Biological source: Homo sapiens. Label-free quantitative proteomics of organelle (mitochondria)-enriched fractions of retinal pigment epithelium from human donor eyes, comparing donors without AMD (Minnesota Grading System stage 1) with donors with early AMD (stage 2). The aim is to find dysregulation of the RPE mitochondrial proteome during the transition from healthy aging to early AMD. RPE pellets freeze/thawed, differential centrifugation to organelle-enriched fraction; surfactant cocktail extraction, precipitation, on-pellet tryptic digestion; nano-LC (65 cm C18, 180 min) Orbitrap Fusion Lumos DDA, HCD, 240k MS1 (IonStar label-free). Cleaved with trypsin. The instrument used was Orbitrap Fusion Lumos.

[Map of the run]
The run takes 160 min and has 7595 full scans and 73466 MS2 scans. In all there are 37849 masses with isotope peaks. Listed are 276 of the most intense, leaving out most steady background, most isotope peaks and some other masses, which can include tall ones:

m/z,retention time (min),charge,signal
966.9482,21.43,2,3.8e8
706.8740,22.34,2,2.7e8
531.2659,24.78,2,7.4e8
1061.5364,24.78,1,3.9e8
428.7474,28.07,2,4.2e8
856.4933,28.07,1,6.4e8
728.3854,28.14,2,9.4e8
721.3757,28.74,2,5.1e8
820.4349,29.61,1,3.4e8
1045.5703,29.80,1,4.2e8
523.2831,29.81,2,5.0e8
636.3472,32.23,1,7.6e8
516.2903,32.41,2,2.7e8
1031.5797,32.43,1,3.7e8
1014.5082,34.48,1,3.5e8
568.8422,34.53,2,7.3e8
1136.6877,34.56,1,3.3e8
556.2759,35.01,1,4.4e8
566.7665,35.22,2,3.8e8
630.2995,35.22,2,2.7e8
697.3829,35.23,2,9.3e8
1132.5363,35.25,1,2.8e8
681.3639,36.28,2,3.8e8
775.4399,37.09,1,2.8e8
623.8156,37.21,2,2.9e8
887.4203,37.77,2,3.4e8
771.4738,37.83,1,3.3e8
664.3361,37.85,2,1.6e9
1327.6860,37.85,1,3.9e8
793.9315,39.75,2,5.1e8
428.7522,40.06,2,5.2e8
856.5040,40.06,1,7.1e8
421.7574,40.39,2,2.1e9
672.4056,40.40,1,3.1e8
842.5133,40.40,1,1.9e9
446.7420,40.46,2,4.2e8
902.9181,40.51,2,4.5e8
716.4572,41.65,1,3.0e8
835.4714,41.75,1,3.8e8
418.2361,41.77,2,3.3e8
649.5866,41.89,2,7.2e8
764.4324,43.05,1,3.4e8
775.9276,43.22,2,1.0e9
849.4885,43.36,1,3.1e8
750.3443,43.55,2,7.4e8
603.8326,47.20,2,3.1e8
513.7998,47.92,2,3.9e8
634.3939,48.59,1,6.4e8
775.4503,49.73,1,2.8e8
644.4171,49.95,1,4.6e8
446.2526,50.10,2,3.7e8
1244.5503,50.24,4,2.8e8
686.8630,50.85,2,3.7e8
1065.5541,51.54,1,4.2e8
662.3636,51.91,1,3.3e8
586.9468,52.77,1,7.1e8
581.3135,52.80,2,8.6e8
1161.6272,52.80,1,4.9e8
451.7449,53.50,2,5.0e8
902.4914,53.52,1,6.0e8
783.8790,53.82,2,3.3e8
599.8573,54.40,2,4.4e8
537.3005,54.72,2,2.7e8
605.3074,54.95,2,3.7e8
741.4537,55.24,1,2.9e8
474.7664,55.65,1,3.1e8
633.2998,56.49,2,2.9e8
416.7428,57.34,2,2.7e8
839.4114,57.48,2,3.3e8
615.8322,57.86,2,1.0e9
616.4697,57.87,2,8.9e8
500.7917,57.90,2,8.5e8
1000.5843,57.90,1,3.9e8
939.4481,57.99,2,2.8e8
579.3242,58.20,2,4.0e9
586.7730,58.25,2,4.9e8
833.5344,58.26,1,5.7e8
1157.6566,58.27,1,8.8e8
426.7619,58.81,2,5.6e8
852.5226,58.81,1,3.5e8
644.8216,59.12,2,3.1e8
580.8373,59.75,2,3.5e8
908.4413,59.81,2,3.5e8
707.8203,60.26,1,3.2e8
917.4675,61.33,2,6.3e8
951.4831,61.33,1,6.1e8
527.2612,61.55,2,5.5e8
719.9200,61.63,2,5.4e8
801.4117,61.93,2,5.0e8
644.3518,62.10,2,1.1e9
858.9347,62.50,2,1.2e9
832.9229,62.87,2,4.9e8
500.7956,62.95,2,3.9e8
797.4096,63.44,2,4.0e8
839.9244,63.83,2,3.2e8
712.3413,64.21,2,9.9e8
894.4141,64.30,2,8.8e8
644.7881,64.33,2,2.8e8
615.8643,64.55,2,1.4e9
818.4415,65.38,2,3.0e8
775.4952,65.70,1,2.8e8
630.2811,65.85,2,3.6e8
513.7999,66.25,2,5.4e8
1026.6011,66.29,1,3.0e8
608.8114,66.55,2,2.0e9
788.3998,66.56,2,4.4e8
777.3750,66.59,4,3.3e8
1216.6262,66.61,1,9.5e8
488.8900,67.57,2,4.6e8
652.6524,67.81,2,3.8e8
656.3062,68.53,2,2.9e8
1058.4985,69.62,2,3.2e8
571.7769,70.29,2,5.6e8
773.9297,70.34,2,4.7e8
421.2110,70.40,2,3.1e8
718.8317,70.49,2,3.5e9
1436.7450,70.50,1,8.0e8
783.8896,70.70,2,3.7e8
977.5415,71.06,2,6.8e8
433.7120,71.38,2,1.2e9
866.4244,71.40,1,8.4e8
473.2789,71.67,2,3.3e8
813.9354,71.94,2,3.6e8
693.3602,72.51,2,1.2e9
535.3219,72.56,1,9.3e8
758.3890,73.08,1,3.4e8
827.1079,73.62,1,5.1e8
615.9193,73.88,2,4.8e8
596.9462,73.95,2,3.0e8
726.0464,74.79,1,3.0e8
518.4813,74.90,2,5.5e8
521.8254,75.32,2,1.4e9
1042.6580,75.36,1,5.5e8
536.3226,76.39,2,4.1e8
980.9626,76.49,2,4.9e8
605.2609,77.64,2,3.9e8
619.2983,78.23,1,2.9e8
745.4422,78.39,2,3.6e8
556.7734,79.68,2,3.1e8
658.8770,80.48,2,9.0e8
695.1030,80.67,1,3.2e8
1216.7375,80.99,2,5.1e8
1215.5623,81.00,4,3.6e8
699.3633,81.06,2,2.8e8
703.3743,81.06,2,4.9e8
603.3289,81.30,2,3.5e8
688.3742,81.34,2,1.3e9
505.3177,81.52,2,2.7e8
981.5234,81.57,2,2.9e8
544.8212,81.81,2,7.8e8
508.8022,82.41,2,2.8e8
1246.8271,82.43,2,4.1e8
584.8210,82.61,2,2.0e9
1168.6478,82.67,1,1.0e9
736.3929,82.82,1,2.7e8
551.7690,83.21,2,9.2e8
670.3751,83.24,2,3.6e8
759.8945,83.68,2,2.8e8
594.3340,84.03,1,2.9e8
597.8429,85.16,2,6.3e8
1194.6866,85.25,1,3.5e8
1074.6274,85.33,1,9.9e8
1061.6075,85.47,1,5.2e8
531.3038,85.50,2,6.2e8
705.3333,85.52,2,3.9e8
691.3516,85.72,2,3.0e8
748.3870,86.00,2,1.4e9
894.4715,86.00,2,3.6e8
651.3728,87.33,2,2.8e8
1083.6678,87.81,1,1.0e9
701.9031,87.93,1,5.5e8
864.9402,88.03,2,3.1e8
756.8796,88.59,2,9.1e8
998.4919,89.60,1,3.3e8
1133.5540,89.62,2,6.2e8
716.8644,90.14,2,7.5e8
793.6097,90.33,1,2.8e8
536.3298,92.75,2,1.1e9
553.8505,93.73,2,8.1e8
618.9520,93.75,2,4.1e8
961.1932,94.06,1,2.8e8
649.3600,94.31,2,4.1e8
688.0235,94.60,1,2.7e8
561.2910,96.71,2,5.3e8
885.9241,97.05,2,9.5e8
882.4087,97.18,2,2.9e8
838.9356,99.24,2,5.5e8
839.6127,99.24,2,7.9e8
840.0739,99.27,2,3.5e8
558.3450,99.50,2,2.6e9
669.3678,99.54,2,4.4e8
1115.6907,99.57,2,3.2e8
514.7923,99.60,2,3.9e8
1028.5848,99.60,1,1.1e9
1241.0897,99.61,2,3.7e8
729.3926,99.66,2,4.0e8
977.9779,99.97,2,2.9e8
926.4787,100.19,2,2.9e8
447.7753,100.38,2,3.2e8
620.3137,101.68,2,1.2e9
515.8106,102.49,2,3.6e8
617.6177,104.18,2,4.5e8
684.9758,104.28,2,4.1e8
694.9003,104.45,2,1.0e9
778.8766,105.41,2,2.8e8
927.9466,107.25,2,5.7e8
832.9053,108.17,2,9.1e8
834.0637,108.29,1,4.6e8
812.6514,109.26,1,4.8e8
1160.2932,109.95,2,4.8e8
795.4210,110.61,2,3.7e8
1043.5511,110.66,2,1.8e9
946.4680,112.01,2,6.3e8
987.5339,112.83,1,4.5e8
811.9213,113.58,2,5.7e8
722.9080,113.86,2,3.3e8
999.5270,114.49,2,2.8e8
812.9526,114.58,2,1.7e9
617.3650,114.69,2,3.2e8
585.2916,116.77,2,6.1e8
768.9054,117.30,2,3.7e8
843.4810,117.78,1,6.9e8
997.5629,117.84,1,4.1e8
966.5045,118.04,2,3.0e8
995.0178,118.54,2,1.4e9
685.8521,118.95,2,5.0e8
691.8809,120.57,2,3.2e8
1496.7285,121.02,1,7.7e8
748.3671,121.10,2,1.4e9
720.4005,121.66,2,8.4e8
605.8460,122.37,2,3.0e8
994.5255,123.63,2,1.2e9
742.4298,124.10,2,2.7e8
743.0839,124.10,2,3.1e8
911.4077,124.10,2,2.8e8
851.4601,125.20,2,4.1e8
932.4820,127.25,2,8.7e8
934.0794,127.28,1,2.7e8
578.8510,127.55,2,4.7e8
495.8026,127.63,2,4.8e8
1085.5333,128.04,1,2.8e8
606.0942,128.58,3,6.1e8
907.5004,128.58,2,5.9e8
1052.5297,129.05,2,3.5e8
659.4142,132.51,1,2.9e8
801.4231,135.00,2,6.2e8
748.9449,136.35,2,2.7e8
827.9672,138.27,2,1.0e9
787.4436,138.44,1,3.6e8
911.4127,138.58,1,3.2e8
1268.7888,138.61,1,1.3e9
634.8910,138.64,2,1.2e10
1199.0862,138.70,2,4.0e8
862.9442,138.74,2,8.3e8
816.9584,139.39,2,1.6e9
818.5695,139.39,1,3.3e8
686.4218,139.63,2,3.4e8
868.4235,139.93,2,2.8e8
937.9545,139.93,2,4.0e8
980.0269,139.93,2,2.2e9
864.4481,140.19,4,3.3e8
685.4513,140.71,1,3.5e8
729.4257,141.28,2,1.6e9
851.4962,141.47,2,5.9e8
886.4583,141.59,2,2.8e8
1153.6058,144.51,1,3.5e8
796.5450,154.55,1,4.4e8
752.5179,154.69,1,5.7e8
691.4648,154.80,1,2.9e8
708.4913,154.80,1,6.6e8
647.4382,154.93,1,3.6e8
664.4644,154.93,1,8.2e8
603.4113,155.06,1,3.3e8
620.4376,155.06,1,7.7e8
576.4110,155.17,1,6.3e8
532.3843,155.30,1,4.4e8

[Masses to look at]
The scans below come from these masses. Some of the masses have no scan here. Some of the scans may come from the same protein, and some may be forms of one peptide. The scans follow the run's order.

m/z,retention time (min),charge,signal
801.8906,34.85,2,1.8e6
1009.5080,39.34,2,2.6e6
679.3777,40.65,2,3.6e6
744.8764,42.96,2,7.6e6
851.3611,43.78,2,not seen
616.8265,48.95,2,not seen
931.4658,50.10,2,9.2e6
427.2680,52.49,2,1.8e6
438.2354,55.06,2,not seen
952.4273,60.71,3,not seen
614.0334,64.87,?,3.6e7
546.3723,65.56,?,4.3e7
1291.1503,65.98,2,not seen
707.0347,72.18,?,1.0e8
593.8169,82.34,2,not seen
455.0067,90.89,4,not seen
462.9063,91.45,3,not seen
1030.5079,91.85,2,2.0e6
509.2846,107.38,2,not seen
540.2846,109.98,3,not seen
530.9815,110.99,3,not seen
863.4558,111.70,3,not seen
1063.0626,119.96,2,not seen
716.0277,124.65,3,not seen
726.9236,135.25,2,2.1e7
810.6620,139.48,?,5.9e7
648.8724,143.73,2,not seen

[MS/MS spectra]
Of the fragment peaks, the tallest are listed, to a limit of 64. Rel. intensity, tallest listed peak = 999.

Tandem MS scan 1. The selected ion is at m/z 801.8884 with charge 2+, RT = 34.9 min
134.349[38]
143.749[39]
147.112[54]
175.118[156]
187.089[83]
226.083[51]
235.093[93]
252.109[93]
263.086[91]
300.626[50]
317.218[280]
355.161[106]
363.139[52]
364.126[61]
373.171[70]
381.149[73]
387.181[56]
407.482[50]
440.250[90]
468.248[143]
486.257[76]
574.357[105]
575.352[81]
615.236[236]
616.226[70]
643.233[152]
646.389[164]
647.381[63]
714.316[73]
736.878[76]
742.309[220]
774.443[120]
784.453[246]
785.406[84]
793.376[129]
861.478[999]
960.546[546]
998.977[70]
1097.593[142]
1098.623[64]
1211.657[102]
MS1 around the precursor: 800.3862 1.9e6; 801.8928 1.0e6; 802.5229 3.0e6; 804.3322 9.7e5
Best hit: MMENHVSQASVTIR (99%)
Protein: von Willebrand factor A domain-containing protein 8 (VWA8, A3KMH1)
Annotated peaks:
175.118 → y1
235.093 → a2
252.109 → NH internal
263.086 → b2
363.139 → ENH-H2O internal
381.149 → ENH internal
575.352 → y5
615.236 → a5
643.233 → b5
646.389 → y6
742.309 → b6
774.443 → y7
793.376 → precursor-NH3 2+
861.478 → y8
960.546 → y9
1097.593 → y10
1211.657 → y11

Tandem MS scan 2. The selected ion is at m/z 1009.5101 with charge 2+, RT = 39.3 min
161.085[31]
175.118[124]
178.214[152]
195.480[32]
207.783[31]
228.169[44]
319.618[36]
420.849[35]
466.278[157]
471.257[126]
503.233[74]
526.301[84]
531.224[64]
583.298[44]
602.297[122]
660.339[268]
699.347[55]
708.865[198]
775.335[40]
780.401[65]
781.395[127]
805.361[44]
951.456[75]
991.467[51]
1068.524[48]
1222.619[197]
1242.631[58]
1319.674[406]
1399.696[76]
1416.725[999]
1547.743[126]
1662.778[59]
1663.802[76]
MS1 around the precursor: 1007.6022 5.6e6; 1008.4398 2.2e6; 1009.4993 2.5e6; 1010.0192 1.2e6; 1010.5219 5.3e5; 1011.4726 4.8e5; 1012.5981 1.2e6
Best hit: VKQDMPPPGGYGPIDYKR (90%)
Protein: NADH dehydrogenase [ubiquinone] 1 alpha subcomplex subunit 13 (NDUFA13, Q9P0J0)
Annotated peaks:
175.118 → y1
228.169 → b2
466.278 → y3
471.257 → b4
602.297 → b5
660.339 → y12 2+
699.347 → b6
708.865 → y13 2+
951.456 → y17-NH3 2+
1222.619 → y11
1319.674 → y12
1399.696 → y13-NH3
1416.725 → y13
1547.743 → y14
1662.778 → y15

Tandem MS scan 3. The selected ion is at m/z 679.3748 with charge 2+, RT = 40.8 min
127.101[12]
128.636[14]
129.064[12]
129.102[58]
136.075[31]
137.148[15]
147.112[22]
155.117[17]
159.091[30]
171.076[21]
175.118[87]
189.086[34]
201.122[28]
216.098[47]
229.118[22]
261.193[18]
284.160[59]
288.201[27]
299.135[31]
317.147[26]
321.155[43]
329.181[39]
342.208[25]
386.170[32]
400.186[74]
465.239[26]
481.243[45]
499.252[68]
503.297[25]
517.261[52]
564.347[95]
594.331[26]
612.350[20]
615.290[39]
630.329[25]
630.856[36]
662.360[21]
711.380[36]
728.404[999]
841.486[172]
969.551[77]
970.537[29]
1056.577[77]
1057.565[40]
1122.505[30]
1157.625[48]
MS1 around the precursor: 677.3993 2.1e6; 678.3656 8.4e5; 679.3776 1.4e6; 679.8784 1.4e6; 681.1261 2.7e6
Best hit: LSTSQIPQSQIR (99%)
Protein: Carnitine O-palmitoyltransferase 1, muscle isoform (CPT1B, Q92523)
Annotated peaks:
171.076 → ST-H2O internal
175.118 → y1
189.086 → ST internal
201.122 → b2
216.098 → SQ internal
284.160 → b3-H2O
288.201 → y2
299.135 → TSQ-H2O internal
317.147 → TSQ internal
329.181 → SQI internal
499.252 → b5-H2O
503.297 → y4
517.261 → b5
711.380 → y6-NH3
728.404 → y6
841.486 → y7
969.551 → y8
1056.577 → y9
1157.625 → y10

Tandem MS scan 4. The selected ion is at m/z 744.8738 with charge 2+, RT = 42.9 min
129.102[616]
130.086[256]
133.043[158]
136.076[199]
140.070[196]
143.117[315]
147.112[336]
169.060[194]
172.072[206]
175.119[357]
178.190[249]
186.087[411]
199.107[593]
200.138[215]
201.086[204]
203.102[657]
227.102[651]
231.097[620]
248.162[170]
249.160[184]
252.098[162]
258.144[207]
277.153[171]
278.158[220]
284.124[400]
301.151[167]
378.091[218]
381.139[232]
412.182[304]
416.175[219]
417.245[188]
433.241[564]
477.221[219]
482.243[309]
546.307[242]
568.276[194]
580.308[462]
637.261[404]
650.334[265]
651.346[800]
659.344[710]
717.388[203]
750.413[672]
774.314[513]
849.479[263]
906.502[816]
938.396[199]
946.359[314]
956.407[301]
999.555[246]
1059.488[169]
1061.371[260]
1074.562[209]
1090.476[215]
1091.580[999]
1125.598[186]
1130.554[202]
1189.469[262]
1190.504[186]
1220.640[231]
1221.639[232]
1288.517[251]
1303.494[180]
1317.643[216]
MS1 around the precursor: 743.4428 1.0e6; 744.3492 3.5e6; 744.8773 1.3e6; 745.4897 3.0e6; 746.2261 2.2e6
Best hit: GNPEGQGVVAFGQTK (99%)
Protein: Solute carrier family 25 member 44 (SLC25A44, Q96H78)
Annotated peaks:
129.102 → y1-H2O
130.086 → y1-NH3
147.112 → y1
172.072 → b2
248.162 → y2
252.098 → b3-NH3
284.124 → PEG internal
381.139 → b4-NH3
412.182 → PEGQ internal
433.241 → y4
568.276 → PEGQGV internal
580.308 → y5
650.334 → y13-H2O 2+
651.346 → y6
659.344 → y13 2+
750.413 → y7
849.479 → y8
906.502 → y9
1074.562 → y11-NH3
1091.580 → y11
1220.640 → y12
1221.639 → y12 M+1

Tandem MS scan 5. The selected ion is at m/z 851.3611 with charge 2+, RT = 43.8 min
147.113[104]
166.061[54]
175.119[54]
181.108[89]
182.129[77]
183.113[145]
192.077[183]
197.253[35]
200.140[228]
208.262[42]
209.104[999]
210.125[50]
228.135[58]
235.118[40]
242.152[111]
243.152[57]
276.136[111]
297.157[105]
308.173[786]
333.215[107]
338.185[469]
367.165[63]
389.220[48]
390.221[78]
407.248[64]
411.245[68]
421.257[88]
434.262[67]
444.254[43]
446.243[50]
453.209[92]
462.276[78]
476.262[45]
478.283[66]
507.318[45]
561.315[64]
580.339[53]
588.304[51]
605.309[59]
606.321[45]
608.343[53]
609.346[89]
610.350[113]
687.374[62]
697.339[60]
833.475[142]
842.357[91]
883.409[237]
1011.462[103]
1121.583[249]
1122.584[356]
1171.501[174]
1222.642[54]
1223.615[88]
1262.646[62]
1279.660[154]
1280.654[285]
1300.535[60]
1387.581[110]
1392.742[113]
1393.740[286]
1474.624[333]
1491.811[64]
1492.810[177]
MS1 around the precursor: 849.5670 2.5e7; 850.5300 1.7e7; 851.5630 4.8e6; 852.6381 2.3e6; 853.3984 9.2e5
Best hit: QVSSEC[+57.0215]QGEMLDYR (99%)
Protein: Golgi apparatus protein 1 (GLG1, Q92896)
Annotated peaks:
175.119 → y1
200.140 → a2
210.125 → b2-H2O
228.135 → b2
297.157 → b3-H2O
338.185 → y2
453.209 → y3
697.339 → y5
842.357 → precursor-H2O 2+
883.409 → y7
1011.462 → y8
1171.501 → y9
1300.535 → y10
1387.581 → y11
1474.624 → y12

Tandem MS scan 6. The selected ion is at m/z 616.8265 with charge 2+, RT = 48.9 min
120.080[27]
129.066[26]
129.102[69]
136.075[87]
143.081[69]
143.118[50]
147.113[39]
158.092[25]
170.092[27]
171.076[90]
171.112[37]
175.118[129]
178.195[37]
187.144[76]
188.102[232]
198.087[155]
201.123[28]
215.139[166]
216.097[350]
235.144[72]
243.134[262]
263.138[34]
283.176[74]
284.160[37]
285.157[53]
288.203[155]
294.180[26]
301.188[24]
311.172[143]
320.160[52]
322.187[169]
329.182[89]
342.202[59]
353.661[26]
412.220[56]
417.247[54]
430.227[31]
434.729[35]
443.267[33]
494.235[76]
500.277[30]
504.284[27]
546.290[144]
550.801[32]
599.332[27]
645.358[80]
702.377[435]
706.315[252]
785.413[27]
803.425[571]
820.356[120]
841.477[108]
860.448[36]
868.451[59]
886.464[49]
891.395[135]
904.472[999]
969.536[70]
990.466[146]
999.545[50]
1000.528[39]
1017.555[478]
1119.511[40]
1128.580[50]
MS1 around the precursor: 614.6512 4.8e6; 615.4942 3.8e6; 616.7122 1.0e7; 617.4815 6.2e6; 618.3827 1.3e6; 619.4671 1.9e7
Best hit: NTLTTGVEEIR (99%)
Protein: Intermembrane lipid transfer protein VPS13C (VPS13C, Q709C8)
Annotated peaks:
158.092 → y1-NH3
175.118 → y1
187.144 → TL-CO internal
188.102 → a2
198.087 → b2-H2O
215.139 → TL internal
216.097 → b2
243.134 → EI internal
288.203 → y2
301.188 → a3
311.172 → b3-H2O
329.182 → b3
412.220 → b4-H2O
417.247 → y3
430.227 → b4
500.277 → y9-H2O 2+
546.290 → y4
550.801 → y10-H2O 2+
645.358 → y5
702.377 → y6
785.413 → y7-H2O
803.425 → y7
886.464 → y8-H2O
904.472 → y8
999.545 → y9-H2O
1000.528 → y9-NH3
1017.555 → y9

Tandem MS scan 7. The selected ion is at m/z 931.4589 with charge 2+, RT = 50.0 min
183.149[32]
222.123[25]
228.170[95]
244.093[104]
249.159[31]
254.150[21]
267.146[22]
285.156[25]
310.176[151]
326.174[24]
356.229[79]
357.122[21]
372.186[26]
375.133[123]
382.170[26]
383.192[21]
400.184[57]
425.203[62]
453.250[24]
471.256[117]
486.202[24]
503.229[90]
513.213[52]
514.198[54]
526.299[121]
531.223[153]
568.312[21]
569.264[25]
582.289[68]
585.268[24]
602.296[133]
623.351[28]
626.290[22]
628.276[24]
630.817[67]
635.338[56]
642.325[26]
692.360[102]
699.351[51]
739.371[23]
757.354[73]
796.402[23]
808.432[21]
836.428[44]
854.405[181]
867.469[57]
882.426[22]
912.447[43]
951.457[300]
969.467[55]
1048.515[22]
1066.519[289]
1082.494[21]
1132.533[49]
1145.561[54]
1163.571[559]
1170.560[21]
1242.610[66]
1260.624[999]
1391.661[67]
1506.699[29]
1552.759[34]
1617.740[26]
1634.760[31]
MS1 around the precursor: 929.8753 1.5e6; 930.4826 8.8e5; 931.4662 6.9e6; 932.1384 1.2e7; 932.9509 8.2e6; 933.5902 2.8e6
Relative to scan 2, the neutral mass is about 156.10 Da lighter. The peaks in common include that scan's b2, b4, b5 and b6. Shifted by that mass, divided by the ion's charge: that scan's y3 to 310.176 (y2 here), y11 to 1066.519 (y10 here), y12 to 1163.571 (y11 here), y12 2+ to 582.289 (y11 2+ here), y13 to 1260.624 (y12 here).
Best hit: VKQDMPPPGGYGPIDYK (99%)
Protein: NADH dehydrogenase [ubiquinone] 1 alpha subcomplex subunit 13 (NDUFA13, Q9P0J0)
Annotated peaks:
228.170 → b2
244.093 → QD internal
310.176 → y2
326.174 → PID internal
356.229 → b3
372.186 → KQD internal
375.133 → QDM internal
383.192 → GPID internal
425.203 → y3
453.250 → b4-H2O
471.256 → b4
503.229 → KQDM internal
582.289 → y11 2+
585.268 → b5-NH3
602.296 → b5
630.817 → y12 2+
635.338 → y5
692.360 → y6
699.351 → b6
796.402 → b7
912.447 → y8
951.457 → y9-H2O
969.467 → y9
1048.515 → y10-H2O
1066.519 → y10
1145.561 → y11-H2O
1163.571 → y11
1170.560 → b11
1242.610 → y12-H2O
1260.624 → y12
1391.661 → y13
1506.699 → y14
1552.759 → b15
1634.760 → y15

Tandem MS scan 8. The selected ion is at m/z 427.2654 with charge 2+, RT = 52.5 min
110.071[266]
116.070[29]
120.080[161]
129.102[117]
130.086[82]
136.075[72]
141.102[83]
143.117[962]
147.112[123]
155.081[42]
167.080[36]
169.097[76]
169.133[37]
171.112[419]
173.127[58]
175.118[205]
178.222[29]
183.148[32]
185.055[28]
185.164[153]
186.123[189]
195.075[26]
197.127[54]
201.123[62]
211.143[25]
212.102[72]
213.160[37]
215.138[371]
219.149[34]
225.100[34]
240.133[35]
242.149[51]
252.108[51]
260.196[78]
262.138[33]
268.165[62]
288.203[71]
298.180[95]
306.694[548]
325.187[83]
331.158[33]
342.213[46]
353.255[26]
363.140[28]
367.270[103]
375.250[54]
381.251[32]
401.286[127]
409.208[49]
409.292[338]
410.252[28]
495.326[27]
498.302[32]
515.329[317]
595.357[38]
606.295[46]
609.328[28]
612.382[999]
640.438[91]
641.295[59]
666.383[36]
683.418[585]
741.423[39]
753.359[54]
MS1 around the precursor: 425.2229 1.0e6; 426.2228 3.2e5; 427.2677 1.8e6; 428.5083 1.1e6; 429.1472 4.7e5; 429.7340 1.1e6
Best hit: GIAPNLIR (99%)
Protein: Solute carrier family 25 member 32 (SLC25A32, Q9H2D1)
Annotated peaks:
141.102 → AP-CO internal
143.117 → a2
169.097 → AP internal
171.112 → b2
175.118 → y1
212.102 → PN internal
242.149 → b3
288.203 → y2
298.180 → y5-NH3 2+
306.694 → y5 2+
325.187 → PNL internal
342.213 → y6 2+
401.286 → y3
498.302 → y4-NH3
515.329 → y4
595.357 → y5-NH3
612.382 → y5
683.418 → y6

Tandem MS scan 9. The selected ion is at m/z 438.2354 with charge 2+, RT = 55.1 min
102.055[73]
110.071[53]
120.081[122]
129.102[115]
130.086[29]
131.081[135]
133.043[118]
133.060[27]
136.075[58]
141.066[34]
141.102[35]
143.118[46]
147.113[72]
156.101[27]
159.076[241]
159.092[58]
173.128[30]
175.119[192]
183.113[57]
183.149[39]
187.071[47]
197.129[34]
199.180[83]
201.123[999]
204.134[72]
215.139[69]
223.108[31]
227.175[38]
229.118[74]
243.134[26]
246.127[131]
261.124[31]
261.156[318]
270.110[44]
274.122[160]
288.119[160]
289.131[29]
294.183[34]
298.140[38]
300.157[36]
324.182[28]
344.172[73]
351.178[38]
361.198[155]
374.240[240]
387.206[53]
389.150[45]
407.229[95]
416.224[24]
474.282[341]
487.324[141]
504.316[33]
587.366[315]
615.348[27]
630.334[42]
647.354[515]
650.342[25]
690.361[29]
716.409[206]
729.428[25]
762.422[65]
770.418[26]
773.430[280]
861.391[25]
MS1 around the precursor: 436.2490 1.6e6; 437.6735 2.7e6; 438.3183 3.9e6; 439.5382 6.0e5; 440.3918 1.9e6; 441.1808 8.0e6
Best hit: DIC[+57.0215]LIGGK (99%)
Protein: von Willebrand factor A domain-containing protein 8 (VWA8, A3KMH1)
Annotated peaks:
129.102 → y1-H2O
130.086 → y1-NH3
133.043 → imm(C(cam))
147.113 → y1
201.123 → a2
204.134 → y2
229.118 → b2
261.156 → y3
324.182 → y6 2+
374.240 → y4
387.206 → IC[+57.0215]L internal
389.150 → b3
487.324 → y5
630.334 → y6-NH3
647.354 → y6
Looks chimeric with: TGEILWR (2+, m/z 437.74): b2 159.076, y1 175.119, b3 288.119, y2 361.198, y3 474.282, y4 587.366, y5 716.409, y6 773.430

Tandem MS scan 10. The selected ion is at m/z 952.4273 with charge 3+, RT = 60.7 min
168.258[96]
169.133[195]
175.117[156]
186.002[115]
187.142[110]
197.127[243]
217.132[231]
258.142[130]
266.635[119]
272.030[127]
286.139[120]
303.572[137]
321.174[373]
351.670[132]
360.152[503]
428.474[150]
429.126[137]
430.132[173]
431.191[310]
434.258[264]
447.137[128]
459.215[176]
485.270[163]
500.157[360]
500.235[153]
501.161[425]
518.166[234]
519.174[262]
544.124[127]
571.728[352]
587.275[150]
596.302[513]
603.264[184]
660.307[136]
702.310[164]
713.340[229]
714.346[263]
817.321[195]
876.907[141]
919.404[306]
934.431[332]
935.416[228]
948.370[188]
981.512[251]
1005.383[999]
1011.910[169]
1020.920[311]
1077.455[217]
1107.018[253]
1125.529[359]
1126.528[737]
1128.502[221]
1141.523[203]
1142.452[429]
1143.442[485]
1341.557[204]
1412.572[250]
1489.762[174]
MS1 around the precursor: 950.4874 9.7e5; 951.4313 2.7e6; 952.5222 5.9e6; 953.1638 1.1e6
Best hit: VPFDAATLHTSTAMAAQHGMDDD[-18.0106]GTGQK (25%); else VPFDAATLHTSTAMAAQHGMDDDGT[-18.0106]GQK (10%)
Protein: Gelsolin (GSN, P06396), if the peptide is right
Annotated peaks under the best match:
169.133 → a2
197.127 → b2
258.142 → y2-NH3
360.152 → PFD internal
431.191 → PFDA internal
459.215 → b4
571.728 → y11 2+
587.275 → y6
702.310 → y7
713.340 → b14-H2O 2+
817.321 → y8
919.404 → y27 3+
948.370 → y9
1005.383 → y10
1011.910 → y20-H2O 2+
1020.920 → y20 2+
1077.455 → y21 2+
1142.452 → y11
1341.557 → y13
1412.572 → y14

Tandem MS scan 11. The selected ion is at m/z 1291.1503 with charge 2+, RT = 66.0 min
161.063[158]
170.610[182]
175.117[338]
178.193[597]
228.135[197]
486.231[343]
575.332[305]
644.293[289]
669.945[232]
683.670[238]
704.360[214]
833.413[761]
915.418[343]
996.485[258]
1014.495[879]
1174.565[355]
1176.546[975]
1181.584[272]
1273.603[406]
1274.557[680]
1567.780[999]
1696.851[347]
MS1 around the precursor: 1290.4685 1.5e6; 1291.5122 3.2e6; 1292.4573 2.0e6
Best hit: VQETGEIKEPLEISISQDVHDSK (90%)
Protein: Intermembrane lipid transfer protein VPS13C (VPS13C, Q709C8)
Annotated peaks:
228.135 → b2
486.231 → y4
644.293 → b6
915.418 → y8
996.485 → b9-H2O
1014.495 → b9
1174.565 → b21 2+
1567.780 → y14
1696.851 → y15

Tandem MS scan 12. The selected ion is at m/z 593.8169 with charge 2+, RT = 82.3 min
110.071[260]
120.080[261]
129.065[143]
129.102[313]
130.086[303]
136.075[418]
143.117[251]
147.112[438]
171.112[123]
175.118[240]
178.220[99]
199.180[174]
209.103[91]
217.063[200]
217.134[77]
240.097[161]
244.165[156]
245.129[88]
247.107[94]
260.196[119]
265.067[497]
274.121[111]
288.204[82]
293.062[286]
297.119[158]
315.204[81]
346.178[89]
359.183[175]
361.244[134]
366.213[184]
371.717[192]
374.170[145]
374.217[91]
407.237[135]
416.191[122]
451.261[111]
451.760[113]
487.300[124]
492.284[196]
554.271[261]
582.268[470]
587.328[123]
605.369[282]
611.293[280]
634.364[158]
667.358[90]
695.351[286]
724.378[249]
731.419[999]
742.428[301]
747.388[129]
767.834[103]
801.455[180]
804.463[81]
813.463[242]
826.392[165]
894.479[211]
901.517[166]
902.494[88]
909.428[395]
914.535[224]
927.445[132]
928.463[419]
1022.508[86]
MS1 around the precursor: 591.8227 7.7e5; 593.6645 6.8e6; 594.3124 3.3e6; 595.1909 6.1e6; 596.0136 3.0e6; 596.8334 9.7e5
Best hit: [-17.0265]-QYVAHIMTLK (99%)
Protein: Intermembrane lipid transfer protein VPS13C (VPS13C, Q709C8)
Annotated peaks:
110.071 → imm(H)
129.102 → y1-H2O
130.086 → y1-NH3
136.075 → imm(Y)
147.112 → y1
247.107 → a2
260.196 → y2
346.178 → a3
361.244 → y3
371.717 → y6 2+
374.170 → b3
407.237 → y7 2+
492.284 → y4
554.271 → a5
582.268 → b5
605.369 → y5
667.358 → a6
695.351 → b6
742.428 → y6
813.463 → y7
826.392 → b7
909.428 → b8-H2O
927.445 → b8
1022.508 → b9-H2O

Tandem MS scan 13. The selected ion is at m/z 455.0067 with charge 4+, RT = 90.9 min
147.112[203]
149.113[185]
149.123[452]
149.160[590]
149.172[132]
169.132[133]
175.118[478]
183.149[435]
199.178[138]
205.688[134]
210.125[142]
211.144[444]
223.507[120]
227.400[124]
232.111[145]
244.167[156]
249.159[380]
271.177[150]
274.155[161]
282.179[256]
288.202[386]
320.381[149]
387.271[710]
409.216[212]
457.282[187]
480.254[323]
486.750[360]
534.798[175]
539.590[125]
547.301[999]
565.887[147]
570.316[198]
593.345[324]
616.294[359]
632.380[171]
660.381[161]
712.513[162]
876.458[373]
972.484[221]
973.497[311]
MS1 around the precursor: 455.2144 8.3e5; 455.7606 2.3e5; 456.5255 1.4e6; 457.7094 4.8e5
Best hit: EDPLKGHVPLALC[+57.0215]VLR (90%)
Protein: Acyl-CoA synthetase short-chain family member 3, mitochondrial (ACSS3, Q9H6R3)
Annotated peaks:
175.118 → y1
271.177 → y2-NH3
274.155 → y4 2+
282.179 → PLA internal
288.202 → y2
387.271 → y3
534.798 → b10-H2O 2+
547.301 → y4
570.316 → b11-H2O 2+
660.381 → y5
876.458 → b8
973.497 → b9

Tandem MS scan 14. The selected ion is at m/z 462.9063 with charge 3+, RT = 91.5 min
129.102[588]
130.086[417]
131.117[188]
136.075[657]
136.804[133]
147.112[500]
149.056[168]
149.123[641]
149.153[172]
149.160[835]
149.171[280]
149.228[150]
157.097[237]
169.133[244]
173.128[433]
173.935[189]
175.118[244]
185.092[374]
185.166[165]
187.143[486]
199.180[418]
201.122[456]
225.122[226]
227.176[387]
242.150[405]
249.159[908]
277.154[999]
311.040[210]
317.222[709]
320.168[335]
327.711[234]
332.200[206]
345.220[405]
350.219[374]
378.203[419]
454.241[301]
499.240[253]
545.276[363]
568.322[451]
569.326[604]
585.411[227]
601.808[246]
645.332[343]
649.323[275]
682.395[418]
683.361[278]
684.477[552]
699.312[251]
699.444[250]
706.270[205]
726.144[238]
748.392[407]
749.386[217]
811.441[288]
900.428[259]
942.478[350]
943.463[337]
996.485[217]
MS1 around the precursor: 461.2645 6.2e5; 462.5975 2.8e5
Best hit: PSIFGHVEEMLK (99%)
Protein: Acyl-CoA synthetase short-chain family member 3, mitochondrial (ACSS3, Q9H6R3)
Annotated peaks:
129.102 → y1-H2O
130.086 → y1-NH3
147.112 → y1
157.097 → a2
185.092 → b2
320.168 → b6 2+
545.276 → y9 2+
601.808 → y10 2+
645.332 → y11 2+
649.323 → y5
748.392 → y6
942.478 → y8
996.485 → b9

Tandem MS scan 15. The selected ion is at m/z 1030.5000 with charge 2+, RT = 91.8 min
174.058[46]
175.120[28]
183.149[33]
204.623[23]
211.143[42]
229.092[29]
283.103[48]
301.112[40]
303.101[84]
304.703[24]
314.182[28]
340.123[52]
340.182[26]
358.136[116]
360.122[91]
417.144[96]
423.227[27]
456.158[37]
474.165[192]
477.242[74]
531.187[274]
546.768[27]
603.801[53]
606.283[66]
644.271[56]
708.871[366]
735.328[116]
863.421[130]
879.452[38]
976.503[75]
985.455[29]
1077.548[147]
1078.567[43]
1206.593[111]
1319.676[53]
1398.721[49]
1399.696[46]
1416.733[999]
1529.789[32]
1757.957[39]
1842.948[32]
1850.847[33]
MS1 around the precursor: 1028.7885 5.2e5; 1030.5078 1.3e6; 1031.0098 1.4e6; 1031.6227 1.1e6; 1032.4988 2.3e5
Best hit: [+42.0106]-MEGGGGIPLETLKEESQSR (99%)
Protein: ATP synthase subunit C lysine N-methyltransferase (ATPSCKMT, Q6P4H8)
Annotated peaks:
174.058 → b1
175.120 → y1
183.149 → IP-CO internal
211.143 → IP internal
229.092 → GGGG internal
301.112 → EGGG internal
303.101 → b2
360.122 → b3
417.144 → b4
456.158 → b5-H2O
474.165 → b5
477.242 → y4
531.187 → b6
603.801 → y10 2+
606.283 → y5
644.271 → b7
708.871 → y12 2+
735.328 → y6
863.421 → y7
879.452 → y17 2+
976.503 → y8
1077.548 → y9
1206.593 → y10
1319.676 → y11
1398.721 → y12-H2O
1399.696 → y12-NH3
1416.733 → y12

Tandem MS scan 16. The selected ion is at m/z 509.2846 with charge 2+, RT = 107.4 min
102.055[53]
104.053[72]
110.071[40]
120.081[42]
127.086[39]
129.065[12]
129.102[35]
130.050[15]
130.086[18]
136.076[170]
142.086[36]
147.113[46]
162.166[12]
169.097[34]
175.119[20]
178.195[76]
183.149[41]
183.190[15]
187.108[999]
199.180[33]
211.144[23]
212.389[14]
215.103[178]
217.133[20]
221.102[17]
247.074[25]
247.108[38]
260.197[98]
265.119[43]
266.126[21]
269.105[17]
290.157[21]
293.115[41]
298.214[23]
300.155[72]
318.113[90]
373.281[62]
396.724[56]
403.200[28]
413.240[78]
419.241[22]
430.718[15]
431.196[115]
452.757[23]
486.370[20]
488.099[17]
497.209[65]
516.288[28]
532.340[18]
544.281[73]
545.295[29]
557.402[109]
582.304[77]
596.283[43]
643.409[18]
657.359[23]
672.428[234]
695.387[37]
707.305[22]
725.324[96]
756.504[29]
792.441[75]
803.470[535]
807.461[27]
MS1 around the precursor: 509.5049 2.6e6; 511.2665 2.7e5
Best hit: DVMDALILK (99%)
Protein: Leucine-rich repeat-containing protein 47 (LRRC47, Q8N1G4)
Annotated peaks:
104.053 → imm(M)
129.102 → y1-H2O
130.086 → y1-NH3
147.113 → y1
187.108 → a2
215.103 → b2
247.074 → MD internal
260.197 → y2
298.214 → ALI internal
300.155 → DAL internal
318.113 → MDA internal
373.281 → y3
413.240 → DALI internal
431.196 → MDAL internal
486.370 → y4
557.402 → y5
672.428 → y6
803.470 → y7
Looks chimeric with: LLPLYFPR (2+, m/z 509.81): y1 175.119, y3 419.241, y4 582.304, y5 695.387, y6 792.441

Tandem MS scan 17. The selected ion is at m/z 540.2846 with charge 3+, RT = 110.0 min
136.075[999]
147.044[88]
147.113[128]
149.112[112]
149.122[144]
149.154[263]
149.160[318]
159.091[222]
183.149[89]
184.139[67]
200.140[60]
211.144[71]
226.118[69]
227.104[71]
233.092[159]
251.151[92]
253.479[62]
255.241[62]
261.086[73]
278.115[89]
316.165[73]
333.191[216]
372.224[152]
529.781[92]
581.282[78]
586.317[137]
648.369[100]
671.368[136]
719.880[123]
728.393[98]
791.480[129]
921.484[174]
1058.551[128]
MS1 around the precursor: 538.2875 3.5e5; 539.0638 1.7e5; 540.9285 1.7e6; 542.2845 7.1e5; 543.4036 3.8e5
Best hit: YNGILHC[+57.0215]LTTIWK (99%)
Protein: Solute carrier family 25 member 32 (SLC25A32, Q9H2D1)
Annotated peaks:
136.075 → imm(Y)
147.113 → y1
159.091 → imm(W)
251.151 → LH internal
261.086 → b2-NH3
278.115 → b2
316.165 → y2-NH3
333.191 → y2
372.224 → y6-H2O 2+
529.781 → y8 2+
586.317 → y9 2+
648.369 → y5
671.368 → y11 2+
719.880 → y12-NH3 2+
728.393 → y12 2+
921.484 → y7
1058.551 → y8

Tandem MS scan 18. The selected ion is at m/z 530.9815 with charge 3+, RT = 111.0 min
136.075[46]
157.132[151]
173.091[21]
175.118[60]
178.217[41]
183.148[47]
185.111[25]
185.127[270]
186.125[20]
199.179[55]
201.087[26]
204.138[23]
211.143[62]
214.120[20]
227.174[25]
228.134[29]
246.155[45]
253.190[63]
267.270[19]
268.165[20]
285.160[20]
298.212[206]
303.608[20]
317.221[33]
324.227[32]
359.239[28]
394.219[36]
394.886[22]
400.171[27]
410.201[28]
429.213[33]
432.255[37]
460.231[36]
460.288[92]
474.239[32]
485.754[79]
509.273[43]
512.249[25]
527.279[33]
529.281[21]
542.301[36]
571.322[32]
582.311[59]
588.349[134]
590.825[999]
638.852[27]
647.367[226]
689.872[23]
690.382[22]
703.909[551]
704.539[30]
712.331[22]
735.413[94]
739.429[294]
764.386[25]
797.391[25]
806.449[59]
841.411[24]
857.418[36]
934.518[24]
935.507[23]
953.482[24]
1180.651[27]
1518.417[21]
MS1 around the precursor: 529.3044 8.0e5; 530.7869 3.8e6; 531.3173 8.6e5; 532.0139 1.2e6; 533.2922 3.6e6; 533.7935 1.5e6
Best hit: IALLPLLQAETD[-18.0106]RR (65%); else IALLPLLQAET[-18.0106]DRR (25%)
Protein: NADH dehydrogenase [ubiquinone] 1 alpha subcomplex subunit 13 (NDUFA13, Q9P0J0)
Annotated peaks under the best match:
157.132 → a2
173.091 → AE-CO internal
175.118 → y1
183.148 → LP-CO internal
185.127 → b2
199.179 → LL-CO internal
201.087 → AE internal
211.143 → LP internal
227.174 → LL internal
298.212 → b3
324.227 → LLP internal
429.213 → y7 2+
485.754 → y8 2+
512.249 → y4-NH3
529.281 → y4
542.301 → y9 2+
582.311 → y10-NH3 2+
590.825 → y10 2+
638.852 → y11-NH3 2+
647.367 → y11 2+
703.909 → y12 2+
712.331 → y6-NH3
739.429 → y13 2+
857.418 → y7
953.482 → y8-NH3
1180.651 → y10

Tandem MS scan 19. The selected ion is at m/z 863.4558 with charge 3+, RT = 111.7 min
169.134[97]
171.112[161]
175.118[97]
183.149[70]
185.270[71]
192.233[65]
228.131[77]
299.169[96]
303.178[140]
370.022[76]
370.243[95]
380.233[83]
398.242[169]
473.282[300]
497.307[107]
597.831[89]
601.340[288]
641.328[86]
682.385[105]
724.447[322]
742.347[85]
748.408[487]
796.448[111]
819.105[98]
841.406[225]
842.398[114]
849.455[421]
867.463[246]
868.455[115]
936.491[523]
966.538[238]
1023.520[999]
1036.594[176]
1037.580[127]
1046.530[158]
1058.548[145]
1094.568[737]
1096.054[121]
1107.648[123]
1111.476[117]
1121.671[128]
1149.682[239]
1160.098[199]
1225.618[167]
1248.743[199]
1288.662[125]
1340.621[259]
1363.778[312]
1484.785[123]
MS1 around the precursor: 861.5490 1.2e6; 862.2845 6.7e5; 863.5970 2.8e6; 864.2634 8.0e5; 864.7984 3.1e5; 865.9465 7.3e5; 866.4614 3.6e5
Best hit: GLVGAVARPTGGIVDMASSTFQGIQR (99%)
Protein: Intermembrane lipid transfer protein VPS13C (VPS13C, Q709C8)
Annotated peaks:
171.112 → b2
175.118 → y1
299.169 → QGI internal
303.178 → y2
370.243 → a5
380.233 → b5-H2O
398.242 → b5
473.282 → y4
497.307 → b6
601.340 → y5
682.385 → b15 2+
724.447 → b8
748.408 → y6
849.455 → y7
936.491 → y8
1023.520 → y9
1036.594 → b12
1046.530 → y20 2+
1058.548 → b22 2+
1094.568 → y10
1096.054 → y21 2+
1121.671 → a13
1149.682 → b13
1160.098 → y23 2+
1225.618 → y11
1248.743 → b14
1340.621 → y12
1363.778 → b15

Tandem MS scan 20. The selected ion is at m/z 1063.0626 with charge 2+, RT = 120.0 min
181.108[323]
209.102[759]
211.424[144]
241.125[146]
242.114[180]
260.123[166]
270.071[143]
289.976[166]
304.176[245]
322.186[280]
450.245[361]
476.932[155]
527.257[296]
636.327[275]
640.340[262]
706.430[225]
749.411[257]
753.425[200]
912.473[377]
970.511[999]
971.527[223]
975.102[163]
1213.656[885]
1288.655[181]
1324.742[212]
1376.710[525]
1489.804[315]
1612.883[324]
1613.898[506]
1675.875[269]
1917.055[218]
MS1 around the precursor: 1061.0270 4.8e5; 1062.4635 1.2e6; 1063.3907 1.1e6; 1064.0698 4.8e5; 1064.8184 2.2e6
Best hit: HAIQWLYPYSILLGHEGK (99%)
Protein: von Willebrand factor A domain-containing protein 8 (VWA8, A3KMH1)
Annotated peaks:
181.108 → a2
209.102 → b2
304.176 → b3-H2O
322.186 → b3
450.245 → b4
527.257 → y5
636.327 → b5
640.340 → y6
749.411 → b6
753.425 → y7
912.473 → b7
1213.656 → y11
1376.710 → y12
1489.804 → y13
1675.875 → y14

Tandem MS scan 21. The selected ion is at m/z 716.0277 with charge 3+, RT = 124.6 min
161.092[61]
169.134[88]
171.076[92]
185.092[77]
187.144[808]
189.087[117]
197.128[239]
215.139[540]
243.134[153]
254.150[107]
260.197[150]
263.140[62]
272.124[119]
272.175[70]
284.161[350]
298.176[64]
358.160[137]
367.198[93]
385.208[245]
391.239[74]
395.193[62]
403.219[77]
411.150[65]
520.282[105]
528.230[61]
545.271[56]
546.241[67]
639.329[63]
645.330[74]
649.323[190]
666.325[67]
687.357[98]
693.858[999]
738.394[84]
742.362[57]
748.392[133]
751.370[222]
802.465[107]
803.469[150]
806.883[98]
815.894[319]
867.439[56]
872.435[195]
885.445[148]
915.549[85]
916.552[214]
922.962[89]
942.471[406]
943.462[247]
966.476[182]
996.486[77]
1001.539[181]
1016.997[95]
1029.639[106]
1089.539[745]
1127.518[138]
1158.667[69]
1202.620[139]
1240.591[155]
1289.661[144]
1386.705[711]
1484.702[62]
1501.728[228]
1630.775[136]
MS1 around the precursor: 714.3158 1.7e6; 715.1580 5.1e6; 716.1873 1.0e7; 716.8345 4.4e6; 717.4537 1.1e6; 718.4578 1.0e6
Compared with scan 14, the neutral mass is about 759.36 Da heavier. The peaks in common include scan 14's y5, y6, y8, y9 2+ and y11 2+.
Best hit: ITSTIEDPSIFGHVEEMLK (99%)
Protein: Acyl-CoA synthetase short-chain family member 3, mitochondrial (ACSS3, Q9H6R3)
Annotated peaks:
161.092 → TS-CO internal
171.076 → TS-H2O internal
185.092 → PS internal
187.144 → a2
189.087 → TS internal
197.128 → b2-H2O
215.139 → b2
243.134 → IE internal
260.197 → y2
284.161 → b3-H2O
298.176 → PSI internal
358.160 → IED internal
385.208 → b4-H2O
391.239 → y3
403.219 → b4
520.282 → y4
545.271 → y9 2+
639.329 → PSIFGH internal
645.330 → y11 2+
649.323 → y5
693.858 → y12 2+
742.362 → b7-H2O
748.392 → y6
751.370 → y13 2+
806.883 → y14-H2O 2+
815.894 → y14 2+
867.439 → y7-H2O
872.435 → y15 2+
885.445 → y7
922.962 → y16 2+
942.471 → y8
966.476 → y17 2+
1016.997 → y18 2+
1089.539 → y9
1202.620 → y10
1289.661 → y11
1386.705 → y12
1484.702 → y13-NH3
1501.728 → y13
1630.775 → y14

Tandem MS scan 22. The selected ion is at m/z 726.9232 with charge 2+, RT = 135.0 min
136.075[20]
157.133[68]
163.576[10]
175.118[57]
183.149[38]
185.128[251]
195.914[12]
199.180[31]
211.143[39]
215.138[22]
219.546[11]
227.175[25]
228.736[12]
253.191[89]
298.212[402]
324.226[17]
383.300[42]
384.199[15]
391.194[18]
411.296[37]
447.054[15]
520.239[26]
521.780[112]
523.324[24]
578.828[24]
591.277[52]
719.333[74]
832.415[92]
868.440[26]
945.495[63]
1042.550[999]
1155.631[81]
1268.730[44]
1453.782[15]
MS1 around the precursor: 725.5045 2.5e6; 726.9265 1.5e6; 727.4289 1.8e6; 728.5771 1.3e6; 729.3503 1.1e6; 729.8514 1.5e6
Best hit: IALLPLLQAETDR (99%)
Protein: NADH dehydrogenase [ubiquinone] 1 alpha subcomplex subunit 13 (NDUFA13, Q9P0J0)
Annotated peaks:
157.133 → a2
175.118 → y1
183.149 → LP-CO internal
185.128 → b2
199.180 → LL-CO internal
211.143 → LP internal
227.175 → LL internal
298.212 → b3
324.226 → LLP internal
383.300 → a4
391.194 → y3
411.296 → b4
520.239 → y4
521.780 → y9 2+
523.324 → PLLQA internal
591.277 → y5
719.333 → y6
832.415 → y7
945.495 → y8
1042.550 → y9
1155.631 → y10
1268.730 → y11

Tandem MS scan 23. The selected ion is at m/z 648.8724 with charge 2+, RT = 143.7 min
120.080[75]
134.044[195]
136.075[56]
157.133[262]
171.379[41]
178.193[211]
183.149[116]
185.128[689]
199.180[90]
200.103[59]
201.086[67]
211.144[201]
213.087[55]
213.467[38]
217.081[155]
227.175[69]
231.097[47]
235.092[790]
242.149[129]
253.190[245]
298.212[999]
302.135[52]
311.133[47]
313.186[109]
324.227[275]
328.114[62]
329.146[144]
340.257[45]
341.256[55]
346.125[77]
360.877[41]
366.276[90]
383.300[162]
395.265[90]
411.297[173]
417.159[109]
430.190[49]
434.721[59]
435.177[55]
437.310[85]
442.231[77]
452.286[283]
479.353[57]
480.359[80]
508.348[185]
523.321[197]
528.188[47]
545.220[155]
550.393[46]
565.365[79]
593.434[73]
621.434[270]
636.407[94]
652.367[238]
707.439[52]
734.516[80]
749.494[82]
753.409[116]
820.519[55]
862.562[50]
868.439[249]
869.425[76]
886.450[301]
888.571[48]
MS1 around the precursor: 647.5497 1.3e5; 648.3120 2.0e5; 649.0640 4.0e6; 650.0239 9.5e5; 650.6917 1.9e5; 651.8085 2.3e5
Compared with scan 22, the neutral mass is about 156.10 Da lighter. Shared peaks include scan 22's b2, b3 and b4. Moved by the same mass: scan 22's y3 to 235.092 (y2 here), y9 to 886.450 (y8 here).
Best hit: IALLPLLQAETD (99%)
Protein: NADH dehydrogenase [ubiquinone] 1 alpha subcomplex subunit 13 (NDUFA13, Q9P0J0)
Annotated peaks:
134.044 → y1
157.133 → a2
183.149 → LP-CO internal
185.128 → b2
199.180 → LL-CO internal
200.103 → QA internal
201.086 → AE internal
211.144 → LP internal
213.087 → ET-H2O internal
217.081 → y2-H2O
227.175 → LL internal
231.097 → ET internal
235.092 → y2
242.149 → LQ internal
298.212 → b3
302.135 → AET internal
311.133 → QAE-H2O internal
313.186 → LQA internal
324.227 → LLP internal
329.146 → QAE internal
346.125 → y3-H2O
383.300 → a4
395.265 → ALLP internal
411.297 → b4
417.159 → y4-H2O
430.190 → QAET internal
437.310 → LLPL internal
442.231 → LQAE internal
452.286 → PLLQ internal
508.348 → b5
523.321 → PLLQA internal
545.220 → y5-H2O
593.434 → a6
621.434 → b6
652.367 → PLLQAE internal
734.516 → b7
868.439 → y8-H2O
869.425 → y8-NH3
886.450 → y8

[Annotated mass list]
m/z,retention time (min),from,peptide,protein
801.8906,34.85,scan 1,MMENHVSQASVTIR,VWA8
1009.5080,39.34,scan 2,VKQDMPPPGGYGPIDYKR,NDUFA13
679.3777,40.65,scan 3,LSTSQIPQSQIR,CPT1B
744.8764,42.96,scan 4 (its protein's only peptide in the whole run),GNPEGQGVVAFGQTK,SLC25A44 (rests on one peptide)
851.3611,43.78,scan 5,QVSSEC[+57.0215]QGEMLDYR,GLG1
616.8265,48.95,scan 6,NTLTTGVEEIR,VPS13C
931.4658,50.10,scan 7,VKQDMPPPGGYGPIDYK,NDUFA13
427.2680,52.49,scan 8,GIAPNLIR,SLC25A32
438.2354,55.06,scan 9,DIC[+57.0215]LIGGK,VWA8
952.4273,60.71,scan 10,VPFDAATLHTSTAMAAQHGMDDD[-18.0106]GTGQK (only a guess),"GSN, if the peptide is right"
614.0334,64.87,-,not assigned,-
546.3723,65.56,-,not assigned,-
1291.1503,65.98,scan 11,VQETGEIKEPLEISISQDVHDSK,VPS13C
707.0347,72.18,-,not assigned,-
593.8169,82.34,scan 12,[-17.0265]-QYVAHIMTLK,VPS13C
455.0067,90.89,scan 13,EDPLKGHVPLALC[+57.0215]VLR,ACSS3
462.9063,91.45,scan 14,PSIFGHVEEMLK,ACSS3
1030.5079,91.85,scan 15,[+42.0106]-MEGGGGIPLETLKEESQSR,ATPSCKMT
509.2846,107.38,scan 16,DVMDALILK,LRRC47
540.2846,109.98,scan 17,YNGILHC[+57.0215]LTTIWK,SLC25A32
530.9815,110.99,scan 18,IALLPLLQAETD[-18.0106]RR (site uncertain),NDUFA13
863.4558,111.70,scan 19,GLVGAVARPTGGIVDMASSTFQGIQR,VPS13C
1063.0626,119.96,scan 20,HAIQWLYPYSILLGHEGK,VWA8
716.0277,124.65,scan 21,ITSTIEDPSIFGHVEEMLK,ACSS3
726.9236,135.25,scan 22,IALLPLLQAETDR,NDUFA13
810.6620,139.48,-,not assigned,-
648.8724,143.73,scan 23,IALLPLLQAETD,NDUFA13

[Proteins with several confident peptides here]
- Scans 1, 9 and 20: 3 peptides of von Willebrand factor A domain-containing protein 8 (VWA8, A3KMH1). These scans cover residues 335-352, 382-395 and 442-449 of its 1905 residues.
- Scans 2, 7, 18, 22 and 23: 5 peptides of NADH dehydrogenase [ubiquinone] 1 alpha subcomplex subunit 13 (NDUFA13, Q9P0J0). These scans cover residues 6-23 and 69-82 of its 144 residues.
- Scans 6, 11, 12 and 19: 4 peptides of Intermembrane lipid transfer protein VPS13C (VPS13C, Q709C8). These scans cover residues 526-535, 1385-1418 and 3558-3583 of its 3753 residues.
- Scans 8 and 17: 2 peptides of Solute carrier family 25 member 32 (SLC25A32, Q9H2D1). These scans cover residues 62-74 and 281-288 of its 315 residues.
- Scans 13, 14 and 21: 3 peptides of Acyl-CoA synthetase short-chain family member 3, mitochondrial (ACSS3, Q9H6R3). These scans cover residues 590-605 and 666-684 of its 686 residues.